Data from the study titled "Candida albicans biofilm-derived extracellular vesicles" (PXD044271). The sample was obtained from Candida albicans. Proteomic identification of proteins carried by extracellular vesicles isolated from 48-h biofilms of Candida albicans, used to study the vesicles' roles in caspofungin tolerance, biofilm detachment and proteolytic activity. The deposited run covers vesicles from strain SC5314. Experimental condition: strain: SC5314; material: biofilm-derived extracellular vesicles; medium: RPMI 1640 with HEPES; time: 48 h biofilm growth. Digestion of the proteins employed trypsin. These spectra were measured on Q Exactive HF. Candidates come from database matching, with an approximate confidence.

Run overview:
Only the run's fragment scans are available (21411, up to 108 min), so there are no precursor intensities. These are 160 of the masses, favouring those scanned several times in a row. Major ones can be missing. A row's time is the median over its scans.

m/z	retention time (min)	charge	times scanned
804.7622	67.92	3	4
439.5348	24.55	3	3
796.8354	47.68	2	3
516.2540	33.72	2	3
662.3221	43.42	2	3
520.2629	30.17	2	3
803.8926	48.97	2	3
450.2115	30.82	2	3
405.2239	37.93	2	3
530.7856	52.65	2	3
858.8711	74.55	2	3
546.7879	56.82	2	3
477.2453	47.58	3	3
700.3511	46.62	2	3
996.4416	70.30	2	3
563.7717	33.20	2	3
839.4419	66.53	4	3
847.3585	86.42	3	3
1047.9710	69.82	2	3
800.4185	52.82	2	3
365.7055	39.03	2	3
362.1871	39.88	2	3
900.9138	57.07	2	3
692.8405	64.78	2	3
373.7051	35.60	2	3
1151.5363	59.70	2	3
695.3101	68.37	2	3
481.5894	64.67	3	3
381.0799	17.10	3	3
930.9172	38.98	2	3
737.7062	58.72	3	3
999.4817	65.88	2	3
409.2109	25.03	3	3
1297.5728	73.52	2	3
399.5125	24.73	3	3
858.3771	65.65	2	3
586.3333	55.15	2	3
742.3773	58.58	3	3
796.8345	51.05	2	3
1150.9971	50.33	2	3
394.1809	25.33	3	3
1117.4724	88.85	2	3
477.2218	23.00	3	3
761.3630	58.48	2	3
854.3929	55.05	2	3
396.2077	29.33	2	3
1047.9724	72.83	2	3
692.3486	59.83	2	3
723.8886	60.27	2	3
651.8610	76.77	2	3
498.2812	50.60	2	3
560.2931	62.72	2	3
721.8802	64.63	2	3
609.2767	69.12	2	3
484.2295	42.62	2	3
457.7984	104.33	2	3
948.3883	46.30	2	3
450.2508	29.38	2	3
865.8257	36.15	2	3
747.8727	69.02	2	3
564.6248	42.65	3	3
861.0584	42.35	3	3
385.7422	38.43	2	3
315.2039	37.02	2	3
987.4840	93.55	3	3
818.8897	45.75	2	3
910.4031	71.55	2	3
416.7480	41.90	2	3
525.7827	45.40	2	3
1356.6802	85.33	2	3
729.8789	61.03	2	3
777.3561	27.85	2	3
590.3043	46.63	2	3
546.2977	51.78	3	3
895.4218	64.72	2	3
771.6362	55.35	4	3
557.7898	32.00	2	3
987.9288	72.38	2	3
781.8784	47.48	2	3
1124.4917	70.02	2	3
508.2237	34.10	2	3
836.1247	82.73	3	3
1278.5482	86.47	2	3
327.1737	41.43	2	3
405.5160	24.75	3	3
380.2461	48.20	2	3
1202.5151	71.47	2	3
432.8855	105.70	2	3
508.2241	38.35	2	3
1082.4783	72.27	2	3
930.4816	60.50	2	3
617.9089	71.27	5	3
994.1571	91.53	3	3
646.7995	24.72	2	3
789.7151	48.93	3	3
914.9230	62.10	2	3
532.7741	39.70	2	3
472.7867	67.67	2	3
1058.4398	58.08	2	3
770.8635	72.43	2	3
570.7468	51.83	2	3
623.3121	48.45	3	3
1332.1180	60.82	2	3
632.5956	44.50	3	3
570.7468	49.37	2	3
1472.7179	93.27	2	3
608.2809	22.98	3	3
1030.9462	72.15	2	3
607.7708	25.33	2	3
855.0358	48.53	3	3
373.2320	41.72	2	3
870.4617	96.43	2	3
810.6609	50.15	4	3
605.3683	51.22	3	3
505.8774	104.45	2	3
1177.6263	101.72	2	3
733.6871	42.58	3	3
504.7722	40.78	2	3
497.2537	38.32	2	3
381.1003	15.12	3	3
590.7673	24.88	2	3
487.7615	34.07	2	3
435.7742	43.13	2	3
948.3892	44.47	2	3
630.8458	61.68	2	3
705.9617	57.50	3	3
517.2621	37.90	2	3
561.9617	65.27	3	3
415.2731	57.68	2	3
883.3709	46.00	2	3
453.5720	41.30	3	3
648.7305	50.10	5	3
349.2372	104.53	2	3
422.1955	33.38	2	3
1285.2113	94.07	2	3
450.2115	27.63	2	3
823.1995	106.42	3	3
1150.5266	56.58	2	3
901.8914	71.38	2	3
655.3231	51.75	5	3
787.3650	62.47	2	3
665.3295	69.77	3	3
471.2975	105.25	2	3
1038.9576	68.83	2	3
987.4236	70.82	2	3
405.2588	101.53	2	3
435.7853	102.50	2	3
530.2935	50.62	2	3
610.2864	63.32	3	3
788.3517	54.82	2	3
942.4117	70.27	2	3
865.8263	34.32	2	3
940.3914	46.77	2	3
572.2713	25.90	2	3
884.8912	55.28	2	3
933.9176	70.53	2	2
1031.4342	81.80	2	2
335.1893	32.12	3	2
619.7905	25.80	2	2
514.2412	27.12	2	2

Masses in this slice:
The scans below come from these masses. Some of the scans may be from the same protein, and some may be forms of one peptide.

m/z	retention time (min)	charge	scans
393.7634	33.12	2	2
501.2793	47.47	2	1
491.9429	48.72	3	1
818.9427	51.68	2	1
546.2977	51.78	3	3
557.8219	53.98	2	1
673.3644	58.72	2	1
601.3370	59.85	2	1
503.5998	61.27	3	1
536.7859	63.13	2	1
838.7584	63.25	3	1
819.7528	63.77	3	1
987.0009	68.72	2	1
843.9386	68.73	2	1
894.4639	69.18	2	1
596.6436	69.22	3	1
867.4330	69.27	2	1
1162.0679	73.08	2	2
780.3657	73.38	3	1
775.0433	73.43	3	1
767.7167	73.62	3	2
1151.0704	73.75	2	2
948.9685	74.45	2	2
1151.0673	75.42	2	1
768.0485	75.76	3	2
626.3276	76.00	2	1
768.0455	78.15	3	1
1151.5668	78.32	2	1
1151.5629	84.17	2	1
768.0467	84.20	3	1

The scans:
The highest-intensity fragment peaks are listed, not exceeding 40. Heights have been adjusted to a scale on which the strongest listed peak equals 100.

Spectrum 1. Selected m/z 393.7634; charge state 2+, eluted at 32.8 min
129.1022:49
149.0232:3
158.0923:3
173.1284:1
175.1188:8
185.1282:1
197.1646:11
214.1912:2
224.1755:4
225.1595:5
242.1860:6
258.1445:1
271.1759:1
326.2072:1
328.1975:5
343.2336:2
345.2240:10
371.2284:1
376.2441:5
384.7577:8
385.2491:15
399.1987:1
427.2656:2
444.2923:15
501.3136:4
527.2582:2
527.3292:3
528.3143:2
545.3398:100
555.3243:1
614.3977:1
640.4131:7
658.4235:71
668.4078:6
Fragment matches: 175.12 y1 | 345.22 y3 | 444.29 y4 | 545.34 y5 | 658.42 y6 | 242.19 b2 | 343.23 b3 | 158.09 y1-NH3 | 271.18 y2-NH3 | 328.20 y3-NH3 | 427.27 y4-NH3 | 527.33 y5-H2O | 528.31 y5-NH3 | 640.41 y6-H2O | 224.18 b2-H2O | 225.16 b2-NH3 | 326.21 b3-NH3 | 214.19 a2 | 384.76 precursor-H2O++ | 385.25 precursor-NH3++ | 258.14 TVG internal | 371.23 LTVG internal
Peptide matches:
1. KLTVGLR, 99%
Source protein: Secreted aspartic protease 5 (SAP5, P43094)

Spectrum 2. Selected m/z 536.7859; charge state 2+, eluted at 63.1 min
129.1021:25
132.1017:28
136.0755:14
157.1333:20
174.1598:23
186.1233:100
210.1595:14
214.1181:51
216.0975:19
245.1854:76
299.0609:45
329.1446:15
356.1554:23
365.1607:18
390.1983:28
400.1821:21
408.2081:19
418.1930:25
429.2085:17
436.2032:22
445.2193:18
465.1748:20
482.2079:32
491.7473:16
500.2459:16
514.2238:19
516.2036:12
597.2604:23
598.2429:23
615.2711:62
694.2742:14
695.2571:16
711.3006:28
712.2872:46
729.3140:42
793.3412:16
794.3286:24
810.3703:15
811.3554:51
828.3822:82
Fragment matches: 132.10 y1 | 245.19 y2 | 214.12 b2 | 329.14 b3 | 400.18 b4 | 514.22 b5 | 615.27 b6 | 729.31 b7 | 828.38 b8 | 597.26 b6-H2O | 598.24 b6-NH3 | 711.30 b7-H2O | 712.29 b7-NH3 | 810.37 b8-H2O | 811.36 b8-NH3 | 186.12 a2 | 216.10 NT internal | 429.21 NTNV internal
Peptide matches:
1. NVDANTNVLL, 99%
Source protein: Secreted aspartic protease 5 (SAP5, P43094)

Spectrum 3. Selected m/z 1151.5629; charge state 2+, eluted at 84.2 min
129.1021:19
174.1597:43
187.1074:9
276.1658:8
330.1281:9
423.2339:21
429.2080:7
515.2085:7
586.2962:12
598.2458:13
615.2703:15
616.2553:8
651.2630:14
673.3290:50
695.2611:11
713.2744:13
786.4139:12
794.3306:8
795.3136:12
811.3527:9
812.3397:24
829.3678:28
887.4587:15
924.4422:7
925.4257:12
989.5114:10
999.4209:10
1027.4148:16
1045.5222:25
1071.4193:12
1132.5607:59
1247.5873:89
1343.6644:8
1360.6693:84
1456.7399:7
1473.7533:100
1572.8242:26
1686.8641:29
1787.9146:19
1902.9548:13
Fragment matches: 276.17 y2 | 423.23 y3 | 586.30 y4 | 673.33 y5 | 786.41 y6 | 887.46 y7 | 1045.52 y9 | 1132.56 y10 | 1247.59 y11 | 1360.67 y12 | 1473.75 y13 | 1572.82 y14 | 1686.86 y15 | 1787.91 y16 | 330.13 b3 | 515.21 b5 | 616.26 b6 | 829.37 b8 | 1456.74 y13-NH3 | 598.25 b6-H2O | 713.27 b7-NH3 | 811.35 b8-H2O | 812.34 b8-NH3 | 924.44 b9-H2O | 925.43 b9-NH3 | 187.11 a2 | 429.21 NTNV internal
Peptide matches:
1. N(deam)VDANTNVLLDSGTTISYFTR, 90%
2. NVDAN(deam)TNVLLDSGTTISYFTR, 5%
The doubt is over which residue is modified.
Source protein: Secreted aspartic protease 5 (SAP5, P43094)

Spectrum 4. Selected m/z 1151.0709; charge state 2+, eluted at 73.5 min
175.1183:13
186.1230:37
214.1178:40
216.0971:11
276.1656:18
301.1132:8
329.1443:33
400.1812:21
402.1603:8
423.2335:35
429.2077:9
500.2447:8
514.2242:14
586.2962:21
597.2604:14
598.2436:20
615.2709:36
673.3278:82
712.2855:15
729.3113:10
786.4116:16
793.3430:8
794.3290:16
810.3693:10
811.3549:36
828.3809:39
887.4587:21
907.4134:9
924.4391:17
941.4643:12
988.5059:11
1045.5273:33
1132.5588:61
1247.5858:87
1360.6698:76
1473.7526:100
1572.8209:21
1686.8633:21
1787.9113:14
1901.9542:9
Relative to scan 3, the neutral mass is about 0.98 Da lighter. Shared peaks include scan 3's y9, y10, y11, y12, y13, y14, y15 and y16. Moved by the same mass: scan 3's b3 to 329.14, b5 to 514.22, b6 to 615.27, b8 to 828.38.
Fragment matches: 175.12 y1 | 276.17 y2 | 423.23 y3 | 586.30 y4 | 673.33 y5 | 786.41 y6 | 887.46 y7 | 988.51 y8 | 1045.53 y9 | 1132.56 y10 | 1247.59 y11 | 1360.67 y12 | 1473.75 y13 | 1572.82 y14 | 1686.86 y15 | 1787.91 y16 | 1901.95 y17 | 214.12 b2 | 329.14 b3 | 400.18 b4 | 514.22 b5 | 615.27 b6 | 729.31 b7 | 828.38 b8 | 941.46 b9 | 597.26 b6-H2O | 598.24 b6-NH3 | 712.29 b7-NH3 | 810.37 b8-H2O | 811.35 b8-NH3 | 924.44 b9-NH3 | 186.12 a2 | 216.10 NT internal | 301.11 DAN internal | 402.16 DANT internal | 429.21 NTNV internal
Peptide matches:
1. NVDANTNVLLDSGTTISYFTR, 99%
Source protein: Secreted aspartic protease 5 (SAP5, P43094)

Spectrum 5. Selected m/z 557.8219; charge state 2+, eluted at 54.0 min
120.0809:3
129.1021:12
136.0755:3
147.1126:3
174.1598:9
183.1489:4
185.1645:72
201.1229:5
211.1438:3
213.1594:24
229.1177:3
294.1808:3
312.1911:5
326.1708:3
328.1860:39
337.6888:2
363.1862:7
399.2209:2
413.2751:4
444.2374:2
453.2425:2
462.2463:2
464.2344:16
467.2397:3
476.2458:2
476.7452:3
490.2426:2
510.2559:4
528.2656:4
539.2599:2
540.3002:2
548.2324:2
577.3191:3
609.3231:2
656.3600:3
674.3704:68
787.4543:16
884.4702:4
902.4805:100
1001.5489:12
Fragment matches: 147.11 y1 | 363.19 y3 | 464.23 y4 | 577.32 y5 | 674.37 y6 | 337.69 y6++ | 787.45 y7 | 902.48 y8 | 1001.55 y9 | 213.16 b2 | 328.19 b3 | 129.10 y1-H2O | 656.36 y6-H2O | 884.47 y8-H2O | 185.16 a2 | 183.15 LP-CO internal | 201.12 DL-CO internal | 211.14 LP internal | 229.12 DL internal | 294.18 PIT-H2O internal | 312.19 PIT internal | 326.17 DLP internal | 399.22 PITS internal | 528.27 PITSE internal
Peptide matches:
1. LVDLPITSEK, 99%
Source protein: Secreted aspartic protease 5 (SAP5, P43094)

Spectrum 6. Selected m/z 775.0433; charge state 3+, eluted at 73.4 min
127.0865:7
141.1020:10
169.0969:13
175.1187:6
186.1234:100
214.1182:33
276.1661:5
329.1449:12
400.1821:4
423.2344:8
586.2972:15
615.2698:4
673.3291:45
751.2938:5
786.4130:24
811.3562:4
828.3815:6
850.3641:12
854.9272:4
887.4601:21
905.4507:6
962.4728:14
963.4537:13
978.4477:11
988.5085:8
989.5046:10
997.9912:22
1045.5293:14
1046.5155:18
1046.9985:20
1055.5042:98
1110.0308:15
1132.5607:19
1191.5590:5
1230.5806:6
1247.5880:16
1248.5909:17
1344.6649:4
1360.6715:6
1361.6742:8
Fragment matches: no ion series assigned
Peptide matches: no reliable match

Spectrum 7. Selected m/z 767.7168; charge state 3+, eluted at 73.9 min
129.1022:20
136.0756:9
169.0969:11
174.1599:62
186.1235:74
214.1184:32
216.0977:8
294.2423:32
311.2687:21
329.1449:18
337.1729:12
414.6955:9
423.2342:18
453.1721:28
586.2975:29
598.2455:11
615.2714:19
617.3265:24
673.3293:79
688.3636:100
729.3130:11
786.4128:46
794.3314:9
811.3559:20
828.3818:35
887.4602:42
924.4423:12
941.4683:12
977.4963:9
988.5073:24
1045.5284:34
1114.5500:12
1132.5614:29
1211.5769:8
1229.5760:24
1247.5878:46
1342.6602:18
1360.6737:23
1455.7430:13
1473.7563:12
Same neutral mass as scan 4, in a different charge state and at about the same time. The peaks in common include that scan's y6, y7, y8, y9, y10, y11, y12 and y13.
Fragment matches: 423.23 y3 | 586.30 y4 | 673.33 y5 | 786.41 y6 | 887.46 y7 | 988.51 y8 | 1045.53 y9 | 1132.56 y10 | 1247.59 y11 | 1360.67 y12 | 1473.76 y13 | 214.12 b2 | 329.14 b3 | 615.27 b6 | 729.31 b7 | 828.38 b8 | 941.47 b9 | 1114.55 y10-H2O | 1229.58 y11-H2O | 1342.66 y12-H2O | 1455.74 y13-H2O | 598.25 b6-NH3 | 811.36 b8-NH3 | 924.44 b9-NH3 | 186.12 a2 | 216.10 NT internal | 136.08 imm(Y)
Peptide matches:
1. NVDANTNVLLDSGTTISYFTR, 99%
Source protein: Secreted aspartic protease 5 (SAP5, P43094)

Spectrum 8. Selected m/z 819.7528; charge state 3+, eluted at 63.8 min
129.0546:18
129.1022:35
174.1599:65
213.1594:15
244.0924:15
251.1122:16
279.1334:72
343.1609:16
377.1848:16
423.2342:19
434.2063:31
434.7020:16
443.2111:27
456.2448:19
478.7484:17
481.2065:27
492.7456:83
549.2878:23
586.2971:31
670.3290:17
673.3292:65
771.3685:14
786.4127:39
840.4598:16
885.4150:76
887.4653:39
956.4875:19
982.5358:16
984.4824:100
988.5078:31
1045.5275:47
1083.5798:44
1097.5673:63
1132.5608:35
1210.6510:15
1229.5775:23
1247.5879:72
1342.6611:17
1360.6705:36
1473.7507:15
Against scan 7, this peptide measures about 156.11 Da heavier. Recurring here: scan 7's y6, y7, y8, y9, y10, y11, y12 and y13. Moved by the same mass: that scan's b6 to 771.37 (b7 here), b7 to 885.42 (b8 here), b8 to 984.48 (b9 here), b9 to 1097.57 (b10 here).
Fragment matches: 423.23 y3 | 586.30 y4 | 673.33 y5 | 786.41 y6 | 887.47 y7 | 988.51 y8 | 1045.53 y9 | 1132.56 y10 | 1247.59 y11 | 1360.67 y12 | 1473.75 y13 | 670.33 b6 | 771.37 b7 | 885.42 b8 | 443.21 b8++ | 984.48 b9 | 492.75 b9++ | 1097.57 b10 | 549.29 b10++ | 1210.65 b11 | 1229.58 y11-H2O | 1342.66 y12-H2O | 377.18 b7-H2O++ | 434.21 b8-H2O++ | 434.70 b8-NH3++ | 956.49 a9 | 213.16 VL internal
Peptide matches:
1. RNVDANTNVLLDSGTTISYFTR, 99%
Source protein: Secreted aspartic protease 5 (SAP5, P43094)

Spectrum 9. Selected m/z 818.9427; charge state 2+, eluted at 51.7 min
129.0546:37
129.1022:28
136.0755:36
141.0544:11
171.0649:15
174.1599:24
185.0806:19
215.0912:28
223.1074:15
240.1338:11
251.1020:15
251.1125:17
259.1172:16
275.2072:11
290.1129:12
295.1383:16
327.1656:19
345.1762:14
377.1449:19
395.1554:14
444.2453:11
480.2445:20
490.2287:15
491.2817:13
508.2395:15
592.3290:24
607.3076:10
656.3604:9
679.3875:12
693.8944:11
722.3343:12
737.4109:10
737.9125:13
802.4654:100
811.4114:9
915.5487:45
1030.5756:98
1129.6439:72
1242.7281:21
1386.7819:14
Fragment matches: 275.21 y2 | 491.28 y4 | 592.33 y5 | 802.47 y7 | 915.55 y8 | 1030.58 y9 | 1129.64 y10 | 1242.73 y11 | 1386.78 y13 | 693.89 y13++ | 737.41 y14++ | 251.10 b2 | 395.16 b4 | 508.24 b5 | 607.31 b6 | 722.33 b7 | 129.10 y1-H2O | 290.11 b3-H2O | 377.14 b4-H2O | 490.23 b5-H2O | 223.11 a2 | 480.24 a5 | 327.17 SEK-H2O internal | 345.18 SEK internal | 656.36 PITSEK internal | 136.08 imm(Y) | 737.91 y14++ isotope
Peptide matches:
1. YSGSLVDLPITSEKK, 99%
Source protein: Secreted aspartic protease 5 (SAP5, P43094)

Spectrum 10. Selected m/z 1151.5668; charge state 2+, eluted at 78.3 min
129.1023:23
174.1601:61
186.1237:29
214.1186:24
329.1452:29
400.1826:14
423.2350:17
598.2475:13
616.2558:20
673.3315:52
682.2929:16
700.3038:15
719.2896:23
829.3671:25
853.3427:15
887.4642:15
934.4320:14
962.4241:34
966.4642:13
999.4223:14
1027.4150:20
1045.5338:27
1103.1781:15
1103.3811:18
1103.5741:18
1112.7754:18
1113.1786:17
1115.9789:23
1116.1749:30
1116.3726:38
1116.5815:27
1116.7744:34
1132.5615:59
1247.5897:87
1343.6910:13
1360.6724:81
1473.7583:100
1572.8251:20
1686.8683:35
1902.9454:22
Same precursor as scan 3, but 6 min earlier. A modification may sit on another residue here, which would move the fragments between the two sites. Recurring here: scan 3's y7, y9, y10, y11, y12, y13, y14 and y15.
Fragment matches: 423.24 y3 | 673.33 y5 | 887.46 y7 | 1045.53 y9 | 1132.56 y10 | 1247.59 y11 | 1360.67 y12 | 1473.76 y13 | 1572.83 y14 | 1686.87 y15 | 1902.95 y17 | 214.12 b2 | 329.15 b3 | 400.18 b4 | 616.26 b6 | 829.37 b8 | 598.25 b6-H2O | 186.12 a2
Peptide matches:
1. NVDAN(deam)TNVLLDSGTTISYFTR, 95%
Source protein: Secreted aspartic protease 5 (SAP5, P43094)

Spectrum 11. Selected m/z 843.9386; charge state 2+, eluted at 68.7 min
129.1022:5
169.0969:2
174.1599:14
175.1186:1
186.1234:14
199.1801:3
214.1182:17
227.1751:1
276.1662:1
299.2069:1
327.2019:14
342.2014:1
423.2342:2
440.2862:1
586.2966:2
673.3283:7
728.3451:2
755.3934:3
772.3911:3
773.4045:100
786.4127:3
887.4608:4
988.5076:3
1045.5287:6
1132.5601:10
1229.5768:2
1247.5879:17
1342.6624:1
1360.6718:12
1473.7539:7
Against scan 4, this peptide measures about 614.26 Da lighter. The peaks in common include that scan's y6, y7, y8, y9, y10, y11, y12 and y13. Shifted by that mass: scan 4's b9 to 327.20 (b3 here).
Fragment matches: 175.12 y1 | 276.17 y2 | 423.23 y3 | 586.30 y4 | 673.33 y5 | 786.41 y6 | 887.46 y7 | 988.51 y8 | 1045.53 y9 | 1132.56 y10 | 1247.59 y11 | 1360.67 y12 | 1473.75 y13 | 214.12 b2 | 327.20 b3 | 440.29 b4 | 1229.58 y11-H2O | 1342.66 y12-H2O | 186.12 a2 | 299.21 a3 | 199.18 LL-CO internal | 227.18 LL internal | 342.20 LLD internal
Peptide matches:
1. NVLLDSGTTISYFTR, 99%
Source protein: Secreted aspartic protease 5 (SAP5, P43094)

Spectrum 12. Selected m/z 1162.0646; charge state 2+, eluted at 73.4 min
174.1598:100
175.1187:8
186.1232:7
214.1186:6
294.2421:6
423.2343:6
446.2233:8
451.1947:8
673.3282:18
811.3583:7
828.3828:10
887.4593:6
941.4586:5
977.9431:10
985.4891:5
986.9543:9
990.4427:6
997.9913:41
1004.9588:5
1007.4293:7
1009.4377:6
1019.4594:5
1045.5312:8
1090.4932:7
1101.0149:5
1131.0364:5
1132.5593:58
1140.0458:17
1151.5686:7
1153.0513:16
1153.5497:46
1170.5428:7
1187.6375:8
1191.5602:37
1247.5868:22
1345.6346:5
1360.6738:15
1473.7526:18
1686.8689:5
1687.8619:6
Relative to scan 7, the neutral mass is about 21.99 Da heavier. Recurring here: scan 7's y3, y5, y7, y9, y10, y11, y12 and y13.
Fragment matches: 175.12 y1 | 423.23 y3 | 673.33 y5 | 887.46 y7 | 1045.53 y9 | 1132.56 y10 | 1247.59 y11 | 1360.67 y12 | 1473.75 y13 | 1686.87 y15 | 214.12 b2 | 1191.56 b11 | 186.12 a2 | 1153.05 precursor-H2O++ | 1153.55 precursor-NH3++ | 1687.86 y15 isotope
Peptide matches:
1. NVDANTNVLLDSGTTISYFTR with a sodium ion in place of a proton (+21.982 Da); the site is not settled, 90%
Source protein: Secreted aspartic protease 5 (SAP5, P43094)

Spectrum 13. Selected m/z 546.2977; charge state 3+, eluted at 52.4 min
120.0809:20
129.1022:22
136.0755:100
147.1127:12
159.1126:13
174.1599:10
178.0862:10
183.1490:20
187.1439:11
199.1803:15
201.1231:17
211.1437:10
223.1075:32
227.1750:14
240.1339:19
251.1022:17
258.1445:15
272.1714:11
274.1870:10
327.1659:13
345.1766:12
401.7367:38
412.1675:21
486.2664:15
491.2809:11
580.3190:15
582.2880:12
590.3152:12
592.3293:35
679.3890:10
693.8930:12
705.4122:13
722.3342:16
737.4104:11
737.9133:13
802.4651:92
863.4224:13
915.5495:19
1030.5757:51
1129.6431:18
Same neutral mass as scan 9, at another charge. Recurring here: that scan's y4, y5, y7, y8, y9, y10, y13++ and y14++.
Fragment matches: 147.11 y1 | 491.28 y4 | 592.33 y5 | 705.41 y6 | 802.47 y7 | 401.74 y7++ | 915.55 y8 | 1030.58 y9 | 1129.64 y10 | 693.89 y13++ | 737.41 y14++ | 251.10 b2 | 722.33 b7 | 129.10 y1-H2O | 223.11 a2 | 183.15 LP-CO internal | 201.12 SL internal | 211.14 LP internal | 240.13 EK-H2O internal | 258.14 EK internal | 327.17 SEK-H2O internal | 345.18 SEK internal | 136.08 imm(Y) | 737.91 y14++ isotope
Peptide matches:
1. YSGSLVDLPITSEKK, 99%
Source protein: Secreted aspartic protease 5 (SAP5, P43094)

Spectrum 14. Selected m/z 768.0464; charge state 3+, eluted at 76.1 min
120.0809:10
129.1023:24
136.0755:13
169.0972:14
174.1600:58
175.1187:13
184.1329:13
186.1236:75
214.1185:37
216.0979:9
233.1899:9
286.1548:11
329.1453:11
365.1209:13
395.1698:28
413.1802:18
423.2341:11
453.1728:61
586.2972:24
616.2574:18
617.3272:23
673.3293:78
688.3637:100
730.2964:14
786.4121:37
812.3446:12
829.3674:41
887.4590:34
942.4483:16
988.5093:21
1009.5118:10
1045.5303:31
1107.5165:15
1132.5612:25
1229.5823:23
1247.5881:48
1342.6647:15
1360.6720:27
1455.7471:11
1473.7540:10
The same neutral mass as scan 10, in a different charge state, but 2 min earlier. The peaks in common include that scan's y3, y5, y7, y9, y10, y11, y12 and y13.
Fragment matches: 175.12 y1 | 423.23 y3 | 586.30 y4 | 673.33 y5 | 786.41 y6 | 887.46 y7 | 988.51 y8 | 1045.53 y9 | 1132.56 y10 | 1247.59 y11 | 1360.67 y12 | 1473.75 y13 | 214.12 b2 | 329.15 b3 | 616.26 b6 | 730.30 b7 | 829.37 b8 | 942.45 b9 | 1229.58 y11-H2O | 1342.66 y12-H2O | 1455.75 y13-H2O | 812.34 b8-NH3 | 186.12 a2 | 216.10 TN internal | 120.08 imm(F) | 136.08 imm(Y)
Peptide matches:
1. NVDAN(deam)TNVLLDSGTTISYFTR, 90%
2. NVDANTN(deam)VLLDSGTTISYFTR, 5%
The doubt is over which residue is modified.
Source protein: Secreted aspartic protease 5 (SAP5, P43094)

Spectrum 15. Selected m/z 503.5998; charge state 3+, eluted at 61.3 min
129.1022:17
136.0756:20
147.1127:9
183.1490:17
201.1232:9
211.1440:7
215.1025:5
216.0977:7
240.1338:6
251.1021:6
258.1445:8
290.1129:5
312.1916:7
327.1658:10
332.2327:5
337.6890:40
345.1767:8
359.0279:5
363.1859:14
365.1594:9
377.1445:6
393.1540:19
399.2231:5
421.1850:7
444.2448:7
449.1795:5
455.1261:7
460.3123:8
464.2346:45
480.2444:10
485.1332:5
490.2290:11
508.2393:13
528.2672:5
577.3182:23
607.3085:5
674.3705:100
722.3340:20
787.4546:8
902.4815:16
Compared with scan 9, the neutral mass is about 128.09 Da lighter. The peaks in common include scan 9's b2, b5, b6 and b7. Shifted by that mass: that scan's y2 to 147.11 (y1 here), y4 to 363.19 (y3 here), y5 to 464.23 (y4 here), y7 to 674.37 (y6 here), y8 to 787.45 (y7 here).
Fragment matches: 147.11 y1 | 363.19 y3 | 464.23 y4 | 577.32 y5 | 674.37 y6 | 337.69 y6++ | 787.45 y7 | 902.48 y8 | 251.10 b2 | 508.24 b5 | 607.31 b6 | 722.33 b7 | 129.10 y1-H2O | 258.14 y2-H2O | 345.18 y3-H2O | 290.11 b3-H2O | 377.14 b4-H2O | 490.23 b5-H2O | 480.24 a5 | 183.15 LP-CO internal | 201.12 SL internal | 211.14 LP internal | 215.10 VD internal | 312.19 PIT internal | 399.22 PITS internal | 528.27 PITSE internal | 136.08 imm(Y)
Peptide matches:
1. YSGSLVDLPITSEK, 99%
Source protein: Secreted aspartic protease 5 (SAP5, P43094)

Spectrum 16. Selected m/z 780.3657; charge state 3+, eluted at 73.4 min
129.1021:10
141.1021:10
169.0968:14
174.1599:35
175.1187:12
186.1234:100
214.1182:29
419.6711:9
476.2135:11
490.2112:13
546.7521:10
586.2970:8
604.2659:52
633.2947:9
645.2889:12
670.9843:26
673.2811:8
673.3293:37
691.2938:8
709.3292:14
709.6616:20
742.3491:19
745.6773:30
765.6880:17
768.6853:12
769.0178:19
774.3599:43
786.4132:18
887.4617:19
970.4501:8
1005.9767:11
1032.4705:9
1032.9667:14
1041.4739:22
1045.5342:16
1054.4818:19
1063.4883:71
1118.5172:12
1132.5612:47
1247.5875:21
Fragment matches: no ion series assigned
Peptide matches: unknown

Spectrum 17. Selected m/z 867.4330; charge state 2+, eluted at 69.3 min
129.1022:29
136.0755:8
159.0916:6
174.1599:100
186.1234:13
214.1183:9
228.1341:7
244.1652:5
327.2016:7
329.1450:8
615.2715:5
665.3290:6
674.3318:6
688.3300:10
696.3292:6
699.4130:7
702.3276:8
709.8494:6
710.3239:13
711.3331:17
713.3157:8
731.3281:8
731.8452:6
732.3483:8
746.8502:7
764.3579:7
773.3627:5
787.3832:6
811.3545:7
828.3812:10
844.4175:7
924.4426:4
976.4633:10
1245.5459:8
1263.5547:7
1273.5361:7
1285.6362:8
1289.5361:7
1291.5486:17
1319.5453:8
Compared with scan 4, the neutral mass is about 567.28 Da lighter. Shared peaks include scan 4's b2, b3, b6 and b8.
Fragment matches: 214.12 b2 | 329.15 b3 | 615.27 b6 | 828.38 b8 | 811.35 b8-NH3 | 924.44 b9-NH3 | 186.12 a2
Peptide matches:
1. NVDANTNVLLDSGTTIS, 80%
2. anything else, 20%
Source protein: Secreted aspartic protease 5 (SAP5, P43094), if the peptide is right

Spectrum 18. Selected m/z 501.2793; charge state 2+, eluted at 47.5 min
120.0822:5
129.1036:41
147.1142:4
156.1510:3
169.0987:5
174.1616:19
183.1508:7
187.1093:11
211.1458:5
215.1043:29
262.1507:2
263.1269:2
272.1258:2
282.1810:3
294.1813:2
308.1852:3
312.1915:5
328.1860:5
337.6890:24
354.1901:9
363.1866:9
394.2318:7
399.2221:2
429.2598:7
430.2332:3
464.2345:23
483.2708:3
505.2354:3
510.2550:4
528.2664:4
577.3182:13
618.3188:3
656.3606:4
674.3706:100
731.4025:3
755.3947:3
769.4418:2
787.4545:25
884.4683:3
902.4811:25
Against scan 5, this peptide measures about 113.09 Da lighter. The peaks in common include scan 5's y1, y3, y4, y5, y6, y6++, y7 and y8. Shifted by that mass: that scan's b3 to 215.10 (b2 here).
Fragment matches: 147.11 y1 | 363.19 y3 | 464.23 y4 | 577.32 y5 | 674.37 y6 | 337.69 y6++ | 787.45 y7 | 394.23 y7++ | 902.48 y8 | 215.10 b2 | 328.19 b3 | 129.10 y1-H2O | 656.36 y6-H2O | 769.44 y7-H2O | 884.47 y8-H2O | 187.11 a2 | 183.15 LP-CO internal | 211.15 LP internal | 294.18 PIT-H2O internal | 312.19 PIT internal | 399.22 PITS internal | 528.27 PITSE internal
Peptide matches:
1. VDLPITSEK, 99%
Source protein: Secreted aspartic protease 5 (SAP5, P43094)

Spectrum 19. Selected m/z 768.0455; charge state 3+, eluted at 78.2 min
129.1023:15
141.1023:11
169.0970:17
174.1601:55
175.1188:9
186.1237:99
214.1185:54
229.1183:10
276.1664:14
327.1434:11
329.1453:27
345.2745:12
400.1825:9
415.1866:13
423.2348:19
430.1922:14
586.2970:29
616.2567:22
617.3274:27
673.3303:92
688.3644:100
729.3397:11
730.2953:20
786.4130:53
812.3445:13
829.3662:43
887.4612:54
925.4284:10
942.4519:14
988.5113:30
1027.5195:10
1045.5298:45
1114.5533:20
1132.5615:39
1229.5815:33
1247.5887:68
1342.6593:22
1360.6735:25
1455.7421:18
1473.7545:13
Same precursor as scan 14, but 2 min later. Recurring here: that scan's y6, y7, y8, y9, y10, y11, y12 and y13.
Fragment matches: 175.12 y1 | 276.17 y2 | 423.23 y3 | 586.30 y4 | 673.33 y5 | 786.41 y6 | 887.46 y7 | 988.51 y8 | 1045.53 y9 | 1132.56 y10 | 1247.59 y11 | 1360.67 y12 | 1473.75 y13 | 214.12 b2 | 329.15 b3 | 400.18 b4 | 616.26 b6 | 730.30 b7 | 829.37 b8 | 942.45 b9 | 1027.52 y9-H2O | 1114.55 y10-H2O | 1229.58 y11-H2O | 1342.66 y12-H2O | 1455.74 y13-H2O | 812.34 b8-NH3 | 925.43 b9-NH3 | 186.12 a2 | 229.12 LD internal | 430.19 N(deam)TNV internal
Peptide matches:
1. NVDAN(deam)TNVLLDSGTTISYFTR, 90%
Source protein: Secreted aspartic protease 5 (SAP5, P43094)

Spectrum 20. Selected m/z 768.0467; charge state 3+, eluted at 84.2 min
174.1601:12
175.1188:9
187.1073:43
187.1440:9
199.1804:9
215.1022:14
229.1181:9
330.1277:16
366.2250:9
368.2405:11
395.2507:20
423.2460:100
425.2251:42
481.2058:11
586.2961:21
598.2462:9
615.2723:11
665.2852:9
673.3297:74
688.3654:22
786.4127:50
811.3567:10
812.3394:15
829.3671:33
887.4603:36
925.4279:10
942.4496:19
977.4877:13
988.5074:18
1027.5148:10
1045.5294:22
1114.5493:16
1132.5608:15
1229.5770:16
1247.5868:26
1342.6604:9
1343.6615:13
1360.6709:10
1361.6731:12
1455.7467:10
Same neutral mass as scan 10, in a different charge state, but 6 min later. A modification may sit on another residue here, which would move the fragments between the two sites. Shared peaks include that scan's b8, y5, y7, y9, y10, y11 and y12.
Fragment matches: 175.12 y1 | 586.30 y4 | 673.33 y5 | 786.41 y6 | 887.46 y7 | 988.51 y8 | 1045.53 y9 | 1132.56 y10 | 1247.59 y11 | 1360.67 y12 | 215.10 b2 | 330.13 b3 | 829.37 b8 | 942.45 b9 | 1027.51 y9-H2O | 1114.55 y10-H2O | 1229.58 y11-H2O | 1342.66 y12-H2O | 1455.75 y13-H2O | 598.25 b6-H2O | 811.36 b8-H2O | 812.34 b8-NH3 | 925.43 b9-NH3 | 187.11 a2 | 229.12 LD internal | 1343.66 y12-H2O isotope | 1361.67 y12 isotope
Peptide matches:
1. N(deam)VDANTNVLLDSGTTISYFTR, 95%
Source protein: Secreted aspartic protease 5 (SAP5, P43094)

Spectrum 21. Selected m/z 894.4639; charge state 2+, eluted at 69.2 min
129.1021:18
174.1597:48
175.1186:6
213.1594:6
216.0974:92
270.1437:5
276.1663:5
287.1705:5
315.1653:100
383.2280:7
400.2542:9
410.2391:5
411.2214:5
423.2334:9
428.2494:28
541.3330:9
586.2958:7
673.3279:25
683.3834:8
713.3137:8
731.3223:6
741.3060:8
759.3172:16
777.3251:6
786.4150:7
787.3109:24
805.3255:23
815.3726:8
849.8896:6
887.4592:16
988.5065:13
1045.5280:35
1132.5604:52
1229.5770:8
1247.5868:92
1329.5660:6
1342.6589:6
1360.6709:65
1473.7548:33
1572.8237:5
Relative to scan 11, the neutral mass is about 101.05 Da heavier. The peaks in common include that scan's y6, y7, y8, y9, y10, y11, y12 and y13. Shifted by that mass: scan 11's b2 to 315.17 (b3 here), b3 to 428.25 (b4 here), b4 to 541.33 (b5 here).
Fragment matches: 175.12 y1 | 276.17 y2 | 423.23 y3 | 586.30 y4 | 673.33 y5 | 786.42 y6 | 887.46 y7 | 988.51 y8 | 1045.53 y9 | 1132.56 y10 | 1247.59 y11 | 1360.67 y12 | 1473.75 y13 | 1572.82 y14 | 216.10 b2 | 315.17 b3 | 428.25 b4 | 541.33 b5 | 1229.58 y11-H2O | 1342.66 y12-H2O | 410.24 b4-H2O | 411.22 b4-NH3 | 287.17 a3 | 400.25 a4 | 213.16 VL internal
Peptide matches:
1. TNVLLDSGTTISYFTR, 99%
Source protein: Secreted aspartic protease 5 (SAP5, P43094)

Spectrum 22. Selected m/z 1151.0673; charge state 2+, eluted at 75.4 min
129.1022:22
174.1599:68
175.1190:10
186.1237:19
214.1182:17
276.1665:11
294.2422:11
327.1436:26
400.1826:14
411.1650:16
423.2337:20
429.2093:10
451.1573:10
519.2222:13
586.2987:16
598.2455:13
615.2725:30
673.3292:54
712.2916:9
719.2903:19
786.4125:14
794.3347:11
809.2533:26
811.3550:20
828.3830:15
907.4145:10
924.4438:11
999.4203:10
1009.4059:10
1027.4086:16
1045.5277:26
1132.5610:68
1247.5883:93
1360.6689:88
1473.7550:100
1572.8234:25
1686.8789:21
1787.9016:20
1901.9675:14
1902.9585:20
The same precursor as scan 4, but 2 min later. The peaks in common include scan 4's y10, y11, y12, y13, y14, y15, y16 and y17.
Fragment matches: 175.12 y1 | 276.17 y2 | 423.23 y3 | 586.30 y4 | 673.33 y5 | 786.41 y6 | 1045.53 y9 | 1132.56 y10 | 1247.59 y11 | 1360.67 y12 | 1473.76 y13 | 1572.82 y14 | 1686.88 y15 | 1787.90 y16 | 1901.97 y17 | 214.12 b2 | 400.18 b4 | 615.27 b6 | 828.38 b8 | 598.25 b6-NH3 | 712.29 b7-NH3 | 811.36 b8-NH3 | 924.44 b9-NH3 | 186.12 a2 | 429.21 NTNV internal | 1902.96 y17 isotope
Peptide matches:
1. NVDANTNVLLDSGTTISYFTR, 99%
Source protein: Secreted aspartic protease 5 (SAP5, P43094)

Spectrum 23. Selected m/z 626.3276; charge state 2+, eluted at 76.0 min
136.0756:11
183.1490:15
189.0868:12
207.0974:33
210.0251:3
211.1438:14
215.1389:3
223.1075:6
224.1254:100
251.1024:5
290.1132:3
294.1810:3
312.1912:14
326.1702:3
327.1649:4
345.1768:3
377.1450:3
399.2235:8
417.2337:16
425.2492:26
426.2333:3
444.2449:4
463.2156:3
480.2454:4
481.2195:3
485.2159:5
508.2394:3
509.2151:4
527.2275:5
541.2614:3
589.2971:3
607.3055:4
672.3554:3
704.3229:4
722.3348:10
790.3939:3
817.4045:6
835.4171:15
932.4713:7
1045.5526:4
Against scan 15, the neutral mass is about 257.14 Da lighter. Shared peaks include that scan's b2, b5, b6 and b7. Shifted by that mass: that scan's y4 to 207.10 (y2 here), y6 to 417.23 (y4 here).
Fragment matches: 207.10 y2 | 417.23 y4 | 251.10 b2 | 508.24 b5 | 607.31 b6 | 722.33 b7 | 835.42 b8 | 932.47 b9 | 1045.55 b10 | 189.09 y2-H2O | 399.22 y4-H2O | 290.11 b3-H2O | 377.15 b4-H2O | 589.30 b6-H2O | 704.32 b7-H2O | 817.40 b8-H2O | 223.11 a2 | 480.25 a5 | 183.15 LP-CO internal | 211.14 LP internal | 215.14 IT internal | 294.18 PIT-H2O internal | 312.19 PIT internal | 326.17 DLP internal | 345.18 SGSL internal | 136.08 imm(Y)
Peptide matches:
1. YSGSLVDLPITS, 99%
Source protein: Secreted aspartic protease 5 (SAP5, P43094) (or a close relative)

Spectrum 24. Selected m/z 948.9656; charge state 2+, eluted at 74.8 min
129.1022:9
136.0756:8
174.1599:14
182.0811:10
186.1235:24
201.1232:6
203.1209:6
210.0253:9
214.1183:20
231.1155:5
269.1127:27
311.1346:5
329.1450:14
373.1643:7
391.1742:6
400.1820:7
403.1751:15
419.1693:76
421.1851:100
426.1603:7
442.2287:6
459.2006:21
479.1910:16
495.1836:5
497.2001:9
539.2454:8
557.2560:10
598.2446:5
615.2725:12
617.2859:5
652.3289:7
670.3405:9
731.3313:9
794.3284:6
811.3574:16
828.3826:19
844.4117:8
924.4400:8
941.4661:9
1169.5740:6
Relative to scan 22, the neutral mass is about 404.20 Da lighter. Recurring here: that scan's b2, b4, b6 and b8.
Fragment matches: 182.08 y1 | 269.11 y2 | 214.12 b2 | 329.15 b3 | 400.18 b4 | 615.27 b6 | 828.38 b8 | 941.47 b9 | 1169.57 b11 | 311.13 b3-H2O | 497.20 b5-NH3 | 598.24 b6-NH3 | 811.36 b8-NH3 | 924.44 b9-NH3 | 186.12 a2 | 136.08 imm(Y)
Peptide matches:
1. NVDANTNVLLDSGTTISY, 99%
Source protein: Secreted aspartic protease 5 (SAP5, P43094)

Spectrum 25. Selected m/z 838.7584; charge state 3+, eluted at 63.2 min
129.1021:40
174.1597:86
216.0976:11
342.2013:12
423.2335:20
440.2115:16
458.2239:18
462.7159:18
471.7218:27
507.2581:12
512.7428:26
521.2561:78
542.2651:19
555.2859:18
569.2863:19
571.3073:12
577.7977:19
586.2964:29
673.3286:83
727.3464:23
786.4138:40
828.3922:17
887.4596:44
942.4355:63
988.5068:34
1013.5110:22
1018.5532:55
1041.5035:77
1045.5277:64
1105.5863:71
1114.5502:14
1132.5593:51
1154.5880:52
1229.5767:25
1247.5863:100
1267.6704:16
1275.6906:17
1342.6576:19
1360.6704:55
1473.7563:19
Relative to scan 8, this peptide measures about 57.02 Da heavier. Shared peaks include that scan's y6, y7, y8, y9, y10, y11, y12 and y13. Moved by the same mass, divided by the ion's charge: scan 8's b6 to 727.35 (b7 here), b7 to 828.39 (b8 here), b8 to 942.44 (b9 here), b8++ to 471.72 (b9++ here), b9 to 1041.50 (b10 here).
Fragment matches: 423.23 y3 | 586.30 y4 | 673.33 y5 | 786.41 y6 | 887.46 y7 | 988.51 y8 | 1045.53 y9 | 1132.56 y10 | 1247.59 y11 | 1360.67 y12 | 1473.76 y13 | 542.27 b5 | 727.35 b7 | 828.39 b8 | 942.44 b9 | 471.72 b9++ | 1041.50 b10 | 521.26 b10++ | 1154.59 b11 | 577.80 b11++ | 1267.67 b12 | 1114.55 y10-H2O | 1229.58 y11-H2O | 1342.66 y12-H2O | 462.72 b9-H2O++ | 512.74 b10-NH3++ | 569.29 b11-NH3++ | 1013.51 a10 | 216.10 NT internal | 342.20 LLD internal
Peptide matches:
1. GRNVDANTNVLLDSGTTISYFTR, 99%
Source protein: Secreted aspartic protease 5 (SAP5, P43094)

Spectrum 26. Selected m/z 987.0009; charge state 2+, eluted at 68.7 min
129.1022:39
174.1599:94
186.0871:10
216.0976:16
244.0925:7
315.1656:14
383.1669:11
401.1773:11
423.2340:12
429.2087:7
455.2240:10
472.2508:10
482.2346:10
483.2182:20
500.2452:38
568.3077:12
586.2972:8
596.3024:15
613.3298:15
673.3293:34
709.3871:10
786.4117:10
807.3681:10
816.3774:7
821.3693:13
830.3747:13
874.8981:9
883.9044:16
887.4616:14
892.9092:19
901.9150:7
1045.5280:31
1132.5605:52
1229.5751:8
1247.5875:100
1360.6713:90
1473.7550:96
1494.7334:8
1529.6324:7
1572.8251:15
Compared with scan 21, the neutral mass is about 185.07 Da heavier. Shared peaks include that scan's y6, y7, y9, y10, y11, y12, y13 and y14. Shifted by that mass: scan 21's b2 to 401.18 (b4 here), b3 to 500.25 (b5 here), b4 to 613.33 (b6 here).
Fragment matches: 423.23 y3 | 586.30 y4 | 673.33 y5 | 786.41 y6 | 887.46 y7 | 1045.53 y9 | 1132.56 y10 | 1247.59 y11 | 1360.67 y12 | 1473.76 y13 | 1572.83 y14 | 186.09 b2 | 401.18 b4 | 500.25 b5 | 613.33 b6 | 1229.58 y11-H2O | 383.17 b4-H2O | 482.23 b5-H2O | 483.22 b5-NH3 | 596.30 b6-NH3 | 709.39 b7-NH3 | 472.25 a5 | 216.10 NT internal | 315.17 TNV internal | 429.21 NTNV internal
Peptide matches:
1. ANTNVLLDSGTTISYFTR, 99%
Source protein: Secreted aspartic protease 5 (SAP5, P43094)

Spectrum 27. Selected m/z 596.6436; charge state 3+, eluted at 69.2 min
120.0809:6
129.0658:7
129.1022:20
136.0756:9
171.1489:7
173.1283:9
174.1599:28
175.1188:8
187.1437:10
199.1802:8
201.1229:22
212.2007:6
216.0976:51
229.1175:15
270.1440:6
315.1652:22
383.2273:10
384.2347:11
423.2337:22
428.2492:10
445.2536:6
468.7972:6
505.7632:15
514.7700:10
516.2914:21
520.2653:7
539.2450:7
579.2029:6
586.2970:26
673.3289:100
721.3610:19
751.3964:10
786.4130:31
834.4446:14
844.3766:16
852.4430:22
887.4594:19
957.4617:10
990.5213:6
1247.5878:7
The same neutral mass as scan 21, at another charge and at about the same time. Recurring here: that scan's b4, y1, y3, y4, y5, y6, y7 and y11.
Fragment matches: 175.12 y1 | 423.23 y3 | 586.30 y4 | 673.33 y5 | 786.41 y6 | 887.46 y7 | 1247.59 y11 | 216.10 b2 | 315.17 b3 | 428.25 b4 | 173.13 IS-CO internal | 201.12 IS internal | 229.12 LD internal | 120.08 imm(F) | 136.08 imm(Y)
Peptide matches:
1. TNVLLDSGTTISYFTR, 99%
Source protein: Secreted aspartic protease 5 (SAP5, P43094)

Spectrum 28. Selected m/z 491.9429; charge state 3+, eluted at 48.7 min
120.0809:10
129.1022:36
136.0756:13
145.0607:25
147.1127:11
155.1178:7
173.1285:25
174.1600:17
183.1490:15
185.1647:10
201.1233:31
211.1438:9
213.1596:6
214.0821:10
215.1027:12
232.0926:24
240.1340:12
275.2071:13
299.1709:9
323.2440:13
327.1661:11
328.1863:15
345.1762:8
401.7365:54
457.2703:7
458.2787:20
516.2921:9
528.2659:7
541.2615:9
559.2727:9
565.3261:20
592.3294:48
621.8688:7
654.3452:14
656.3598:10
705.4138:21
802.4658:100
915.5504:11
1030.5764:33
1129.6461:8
Against scan 9, the neutral mass is about 163.06 Da lighter. Shared peaks include scan 9's y2, y5, y7, y8, y9 and y10. Moved by the same mass: scan 9's b4 to 232.09 (b3 here), b5 to 345.18 (b4 here), b7 to 559.27 (b6 here).
Fragment matches: 147.11 y1 | 275.21 y2 | 592.33 y5 | 705.41 y6 | 802.47 y7 | 401.74 y7++ | 915.55 y8 | 458.28 y8++ | 1030.58 y9 | 1129.65 y10 | 565.33 y10++ | 621.87 y11++ | 145.06 b2 | 232.09 b3 | 345.18 b4 | 559.27 b6 | 129.10 y1-H2O | 214.08 b3-H2O | 327.17 b4-H2O | 541.26 b6-H2O | 654.35 b7-H2O | 173.13 SL-CO internal | 183.15 LP-CO internal | 185.16 LV-CO internal | 201.12 SL internal | 211.14 LP internal | 213.16 LV internal | 215.10 VD internal | 328.19 LVD internal | 528.27 PITSE internal | 656.36 PITSEK internal
Peptide matches:
1. SGSLVDLPITSEKK, 99%
Source protein: Secreted aspartic protease 5 (SAP5, P43094)

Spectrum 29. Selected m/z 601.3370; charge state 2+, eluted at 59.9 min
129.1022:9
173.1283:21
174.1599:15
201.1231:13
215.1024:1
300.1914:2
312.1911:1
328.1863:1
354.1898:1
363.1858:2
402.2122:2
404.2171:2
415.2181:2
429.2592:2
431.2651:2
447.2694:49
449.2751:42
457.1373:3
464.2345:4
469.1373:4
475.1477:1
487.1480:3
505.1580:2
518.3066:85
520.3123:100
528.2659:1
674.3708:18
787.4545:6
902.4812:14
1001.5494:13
Compared with scan 5, this peptide measures about 87.03 Da heavier. The peaks in common include scan 5's y3, y4, y6, y7, y8 and y9. Shifted by that mass: scan 5's b2 to 300.19 (b3 here), b3 to 415.22 (b4 here).
Fragment matches: 363.19 y3 | 464.23 y4 | 674.37 y6 | 787.45 y7 | 902.48 y8 | 1001.55 y9 | 201.12 b2 | 300.19 b3 | 415.22 b4 | 129.10 y1-H2O | 173.13 a2 | 312.19 PIT internal | 328.19 LVD internal | 528.27 PITSE internal
Peptide matches:
1. SLVDLPITSEK, 99%
Source protein: Secreted aspartic protease 5 (SAP5, P43094)

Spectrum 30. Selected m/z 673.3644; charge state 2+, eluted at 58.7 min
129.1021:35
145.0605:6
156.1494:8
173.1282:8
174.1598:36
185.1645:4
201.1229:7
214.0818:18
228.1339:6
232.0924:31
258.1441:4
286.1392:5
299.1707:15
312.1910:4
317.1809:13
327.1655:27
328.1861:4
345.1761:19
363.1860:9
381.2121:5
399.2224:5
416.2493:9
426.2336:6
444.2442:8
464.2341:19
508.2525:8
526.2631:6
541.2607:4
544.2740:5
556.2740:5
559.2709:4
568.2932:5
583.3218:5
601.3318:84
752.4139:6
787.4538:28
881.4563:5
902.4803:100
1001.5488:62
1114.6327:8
Against scan 28, the neutral mass is about 128.09 Da lighter. The peaks in common include that scan's b2, b3, b4 and b6. Moved by the same mass: that scan's y5 to 464.23 (y4 here), y8 to 787.45 (y7 here), y9 to 902.48 (y8 here), y10 to 1001.55 (y9 here).
Fragment matches: 363.19 y3 | 464.23 y4 | 787.45 y7 | 902.48 y8 | 1001.55 y9 | 1114.63 y10 | 601.33 y11++ | 145.06 b2 | 232.09 b3 | 345.18 b4 | 444.24 b5 | 559.27 b6 | 129.10 y1-H2O | 258.14 y2-H2O | 214.08 b3-H2O | 327.17 b4-H2O | 426.23 b5-H2O | 541.26 b6-H2O | 317.18 a4 | 416.25 a5 | 173.13 SL-CO internal | 201.12 SL internal | 312.19 PIT internal | 328.19 LVD internal | 399.22 PITS internal
Peptide matches:
1. SGSLVDLPITSEK, 99%
Source protein: Secreted aspartic protease 5 (SAP5, P43094)

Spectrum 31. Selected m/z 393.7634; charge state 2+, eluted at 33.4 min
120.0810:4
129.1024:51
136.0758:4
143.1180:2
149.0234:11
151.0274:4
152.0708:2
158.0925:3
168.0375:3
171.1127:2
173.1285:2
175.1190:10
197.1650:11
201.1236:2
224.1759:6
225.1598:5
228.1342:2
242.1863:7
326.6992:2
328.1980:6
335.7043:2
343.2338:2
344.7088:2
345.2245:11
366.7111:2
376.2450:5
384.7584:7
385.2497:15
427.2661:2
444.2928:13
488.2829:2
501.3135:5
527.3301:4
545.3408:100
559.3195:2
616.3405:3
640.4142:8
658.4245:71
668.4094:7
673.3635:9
The same precursor as scan 1. Recurring here: scan 1's b2, b3, y1, y3, y4, y5 and y6.
Fragment matches: 175.12 y1 | 345.22 y3 | 444.29 y4 | 545.34 y5 | 658.42 y6 | 242.19 b2 | 343.23 b3 | 158.09 y1-NH3 | 328.20 y3-NH3 | 427.27 y4-NH3 | 527.33 y5-H2O | 640.41 y6-H2O | 224.18 b2-H2O | 225.16 b2-NH3 | 384.76 precursor-H2O++ | 385.25 precursor-NH3++ | 173.13 TV-CO internal | 201.12 TV internal
Peptide matches:
1. KLTVGLR, 99%
Source protein: Secreted aspartic protease 5 (SAP5, P43094)
Further peaks fit a co-eluting peptide: LGGAEIAR [z=2] - 171.11 b2 | 228.13 b3 | 488.28 y4 | 559.32 y5 | 616.34 y6 | 673.36 y7

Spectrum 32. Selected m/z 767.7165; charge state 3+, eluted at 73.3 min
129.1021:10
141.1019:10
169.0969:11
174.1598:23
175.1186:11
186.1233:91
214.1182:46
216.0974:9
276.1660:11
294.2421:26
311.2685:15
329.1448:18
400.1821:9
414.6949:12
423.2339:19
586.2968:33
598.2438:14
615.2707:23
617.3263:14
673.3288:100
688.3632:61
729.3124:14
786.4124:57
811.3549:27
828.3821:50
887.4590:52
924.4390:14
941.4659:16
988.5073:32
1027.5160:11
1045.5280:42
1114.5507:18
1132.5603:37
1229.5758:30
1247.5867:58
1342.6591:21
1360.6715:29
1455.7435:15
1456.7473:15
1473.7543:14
Same neutral mass as scan 4, in a different charge state and at about the same time. Recurring here: scan 4's y6, y7, y8, y9, y10, y11, y12 and y13.
Fragment matches: 175.12 y1 | 276.17 y2 | 423.23 y3 | 586.30 y4 | 673.33 y5 | 786.41 y6 | 887.46 y7 | 988.51 y8 | 1045.53 y9 | 1132.56 y10 | 1247.59 y11 | 1360.67 y12 | 1473.75 y13 | 214.12 b2 | 329.14 b3 | 400.18 b4 | 615.27 b6 | 729.31 b7 | 828.38 b8 | 941.47 b9 | 1027.52 y9-H2O | 1114.55 y10-H2O | 1229.58 y11-H2O | 1342.66 y12-H2O | 1455.74 y13-H2O | 598.24 b6-NH3 | 811.35 b8-NH3 | 924.44 b9-NH3 | 186.12 a2 | 216.10 NT internal | 1456.75 y13-H2O isotope
Peptide matches:
1. NVDANTNVLLDSGTTISYFTR, 99%
Source protein: Secreted aspartic protease 5 (SAP5, P43094)

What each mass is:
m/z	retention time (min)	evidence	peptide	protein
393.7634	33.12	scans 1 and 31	KLTVGLR	SAP5
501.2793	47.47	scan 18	VDLPITSEK	SAP5
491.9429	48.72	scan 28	SGSLVDLPITSEKK	SAP5
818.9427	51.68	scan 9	YSGSLVDLPITSEKK	SAP5
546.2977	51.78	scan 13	YSGSLVDLPITSEKK	SAP5
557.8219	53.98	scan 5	LVDLPITSEK	SAP5
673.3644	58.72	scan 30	SGSLVDLPITSEK	SAP5
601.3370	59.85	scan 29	SLVDLPITSEK	SAP5
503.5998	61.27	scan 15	YSGSLVDLPITSEK	SAP5
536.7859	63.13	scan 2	NVDANTNVLL	SAP5
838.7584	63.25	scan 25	GRNVDANTNVLLDSGTTISYFTR	SAP5
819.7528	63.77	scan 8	RNVDANTNVLLDSGTTISYFTR	SAP5
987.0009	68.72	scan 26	ANTNVLLDSGTTISYFTR	SAP5
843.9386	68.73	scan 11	NVLLDSGTTISYFTR	SAP5
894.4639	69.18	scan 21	TNVLLDSGTTISYFTR	SAP5
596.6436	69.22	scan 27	TNVLLDSGTTISYFTR	SAP5
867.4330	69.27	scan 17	NVDANTNVLLDSGTTIS (uncertain)	SAP5, if the peptide is right
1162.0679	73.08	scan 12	NVDANTNVLLDSGTTISYFTR with a sodium ion in place of a proton (+21.982 Da) (unlocalised)	SAP5
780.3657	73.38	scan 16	unassigned	-
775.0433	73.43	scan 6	unassigned	-
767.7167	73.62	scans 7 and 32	NVDANTNVLLDSGTTISYFTR	SAP5
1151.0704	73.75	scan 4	NVDANTNVLLDSGTTISYFTR	SAP5
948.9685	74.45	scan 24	NVDANTNVLLDSGTTISY	SAP5
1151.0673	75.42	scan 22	NVDANTNVLLDSGTTISYFTR	SAP5
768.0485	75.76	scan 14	NVDAN(deam)TNVLLDSGTTISYFTR (site uncertain)	SAP5
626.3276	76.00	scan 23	YSGSLVDLPITS	SAP5 (or a close relative)
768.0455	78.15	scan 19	NVDAN(deam)TNVLLDSGTTISYFTR	SAP5
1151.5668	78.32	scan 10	NVDAN(deam)TNVLLDSGTTISYFTR	SAP5
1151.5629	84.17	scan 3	N(deam)VDANTNVLLDSGTTISYFTR (site uncertain)	SAP5
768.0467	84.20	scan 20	N(deam)VDANTNVLLDSGTTISYFTR	SAP5

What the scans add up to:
- Scans 1, 2, 3, 4, 5, 7, 8, 9, 10, 11, 12, 13, 14, 15, 18, 19, 20, 21, 22, 23, 24, 25, 26, 27, 28, 29, 30, 31 and 32: 17 peptides of Secreted aspartic protease 5 (SAP5, P43094). These scans cover residues 256-276 and 282-304 of its 418 residues. 1 of the peptides could also come from a close relative. Scan 17 may belong here too.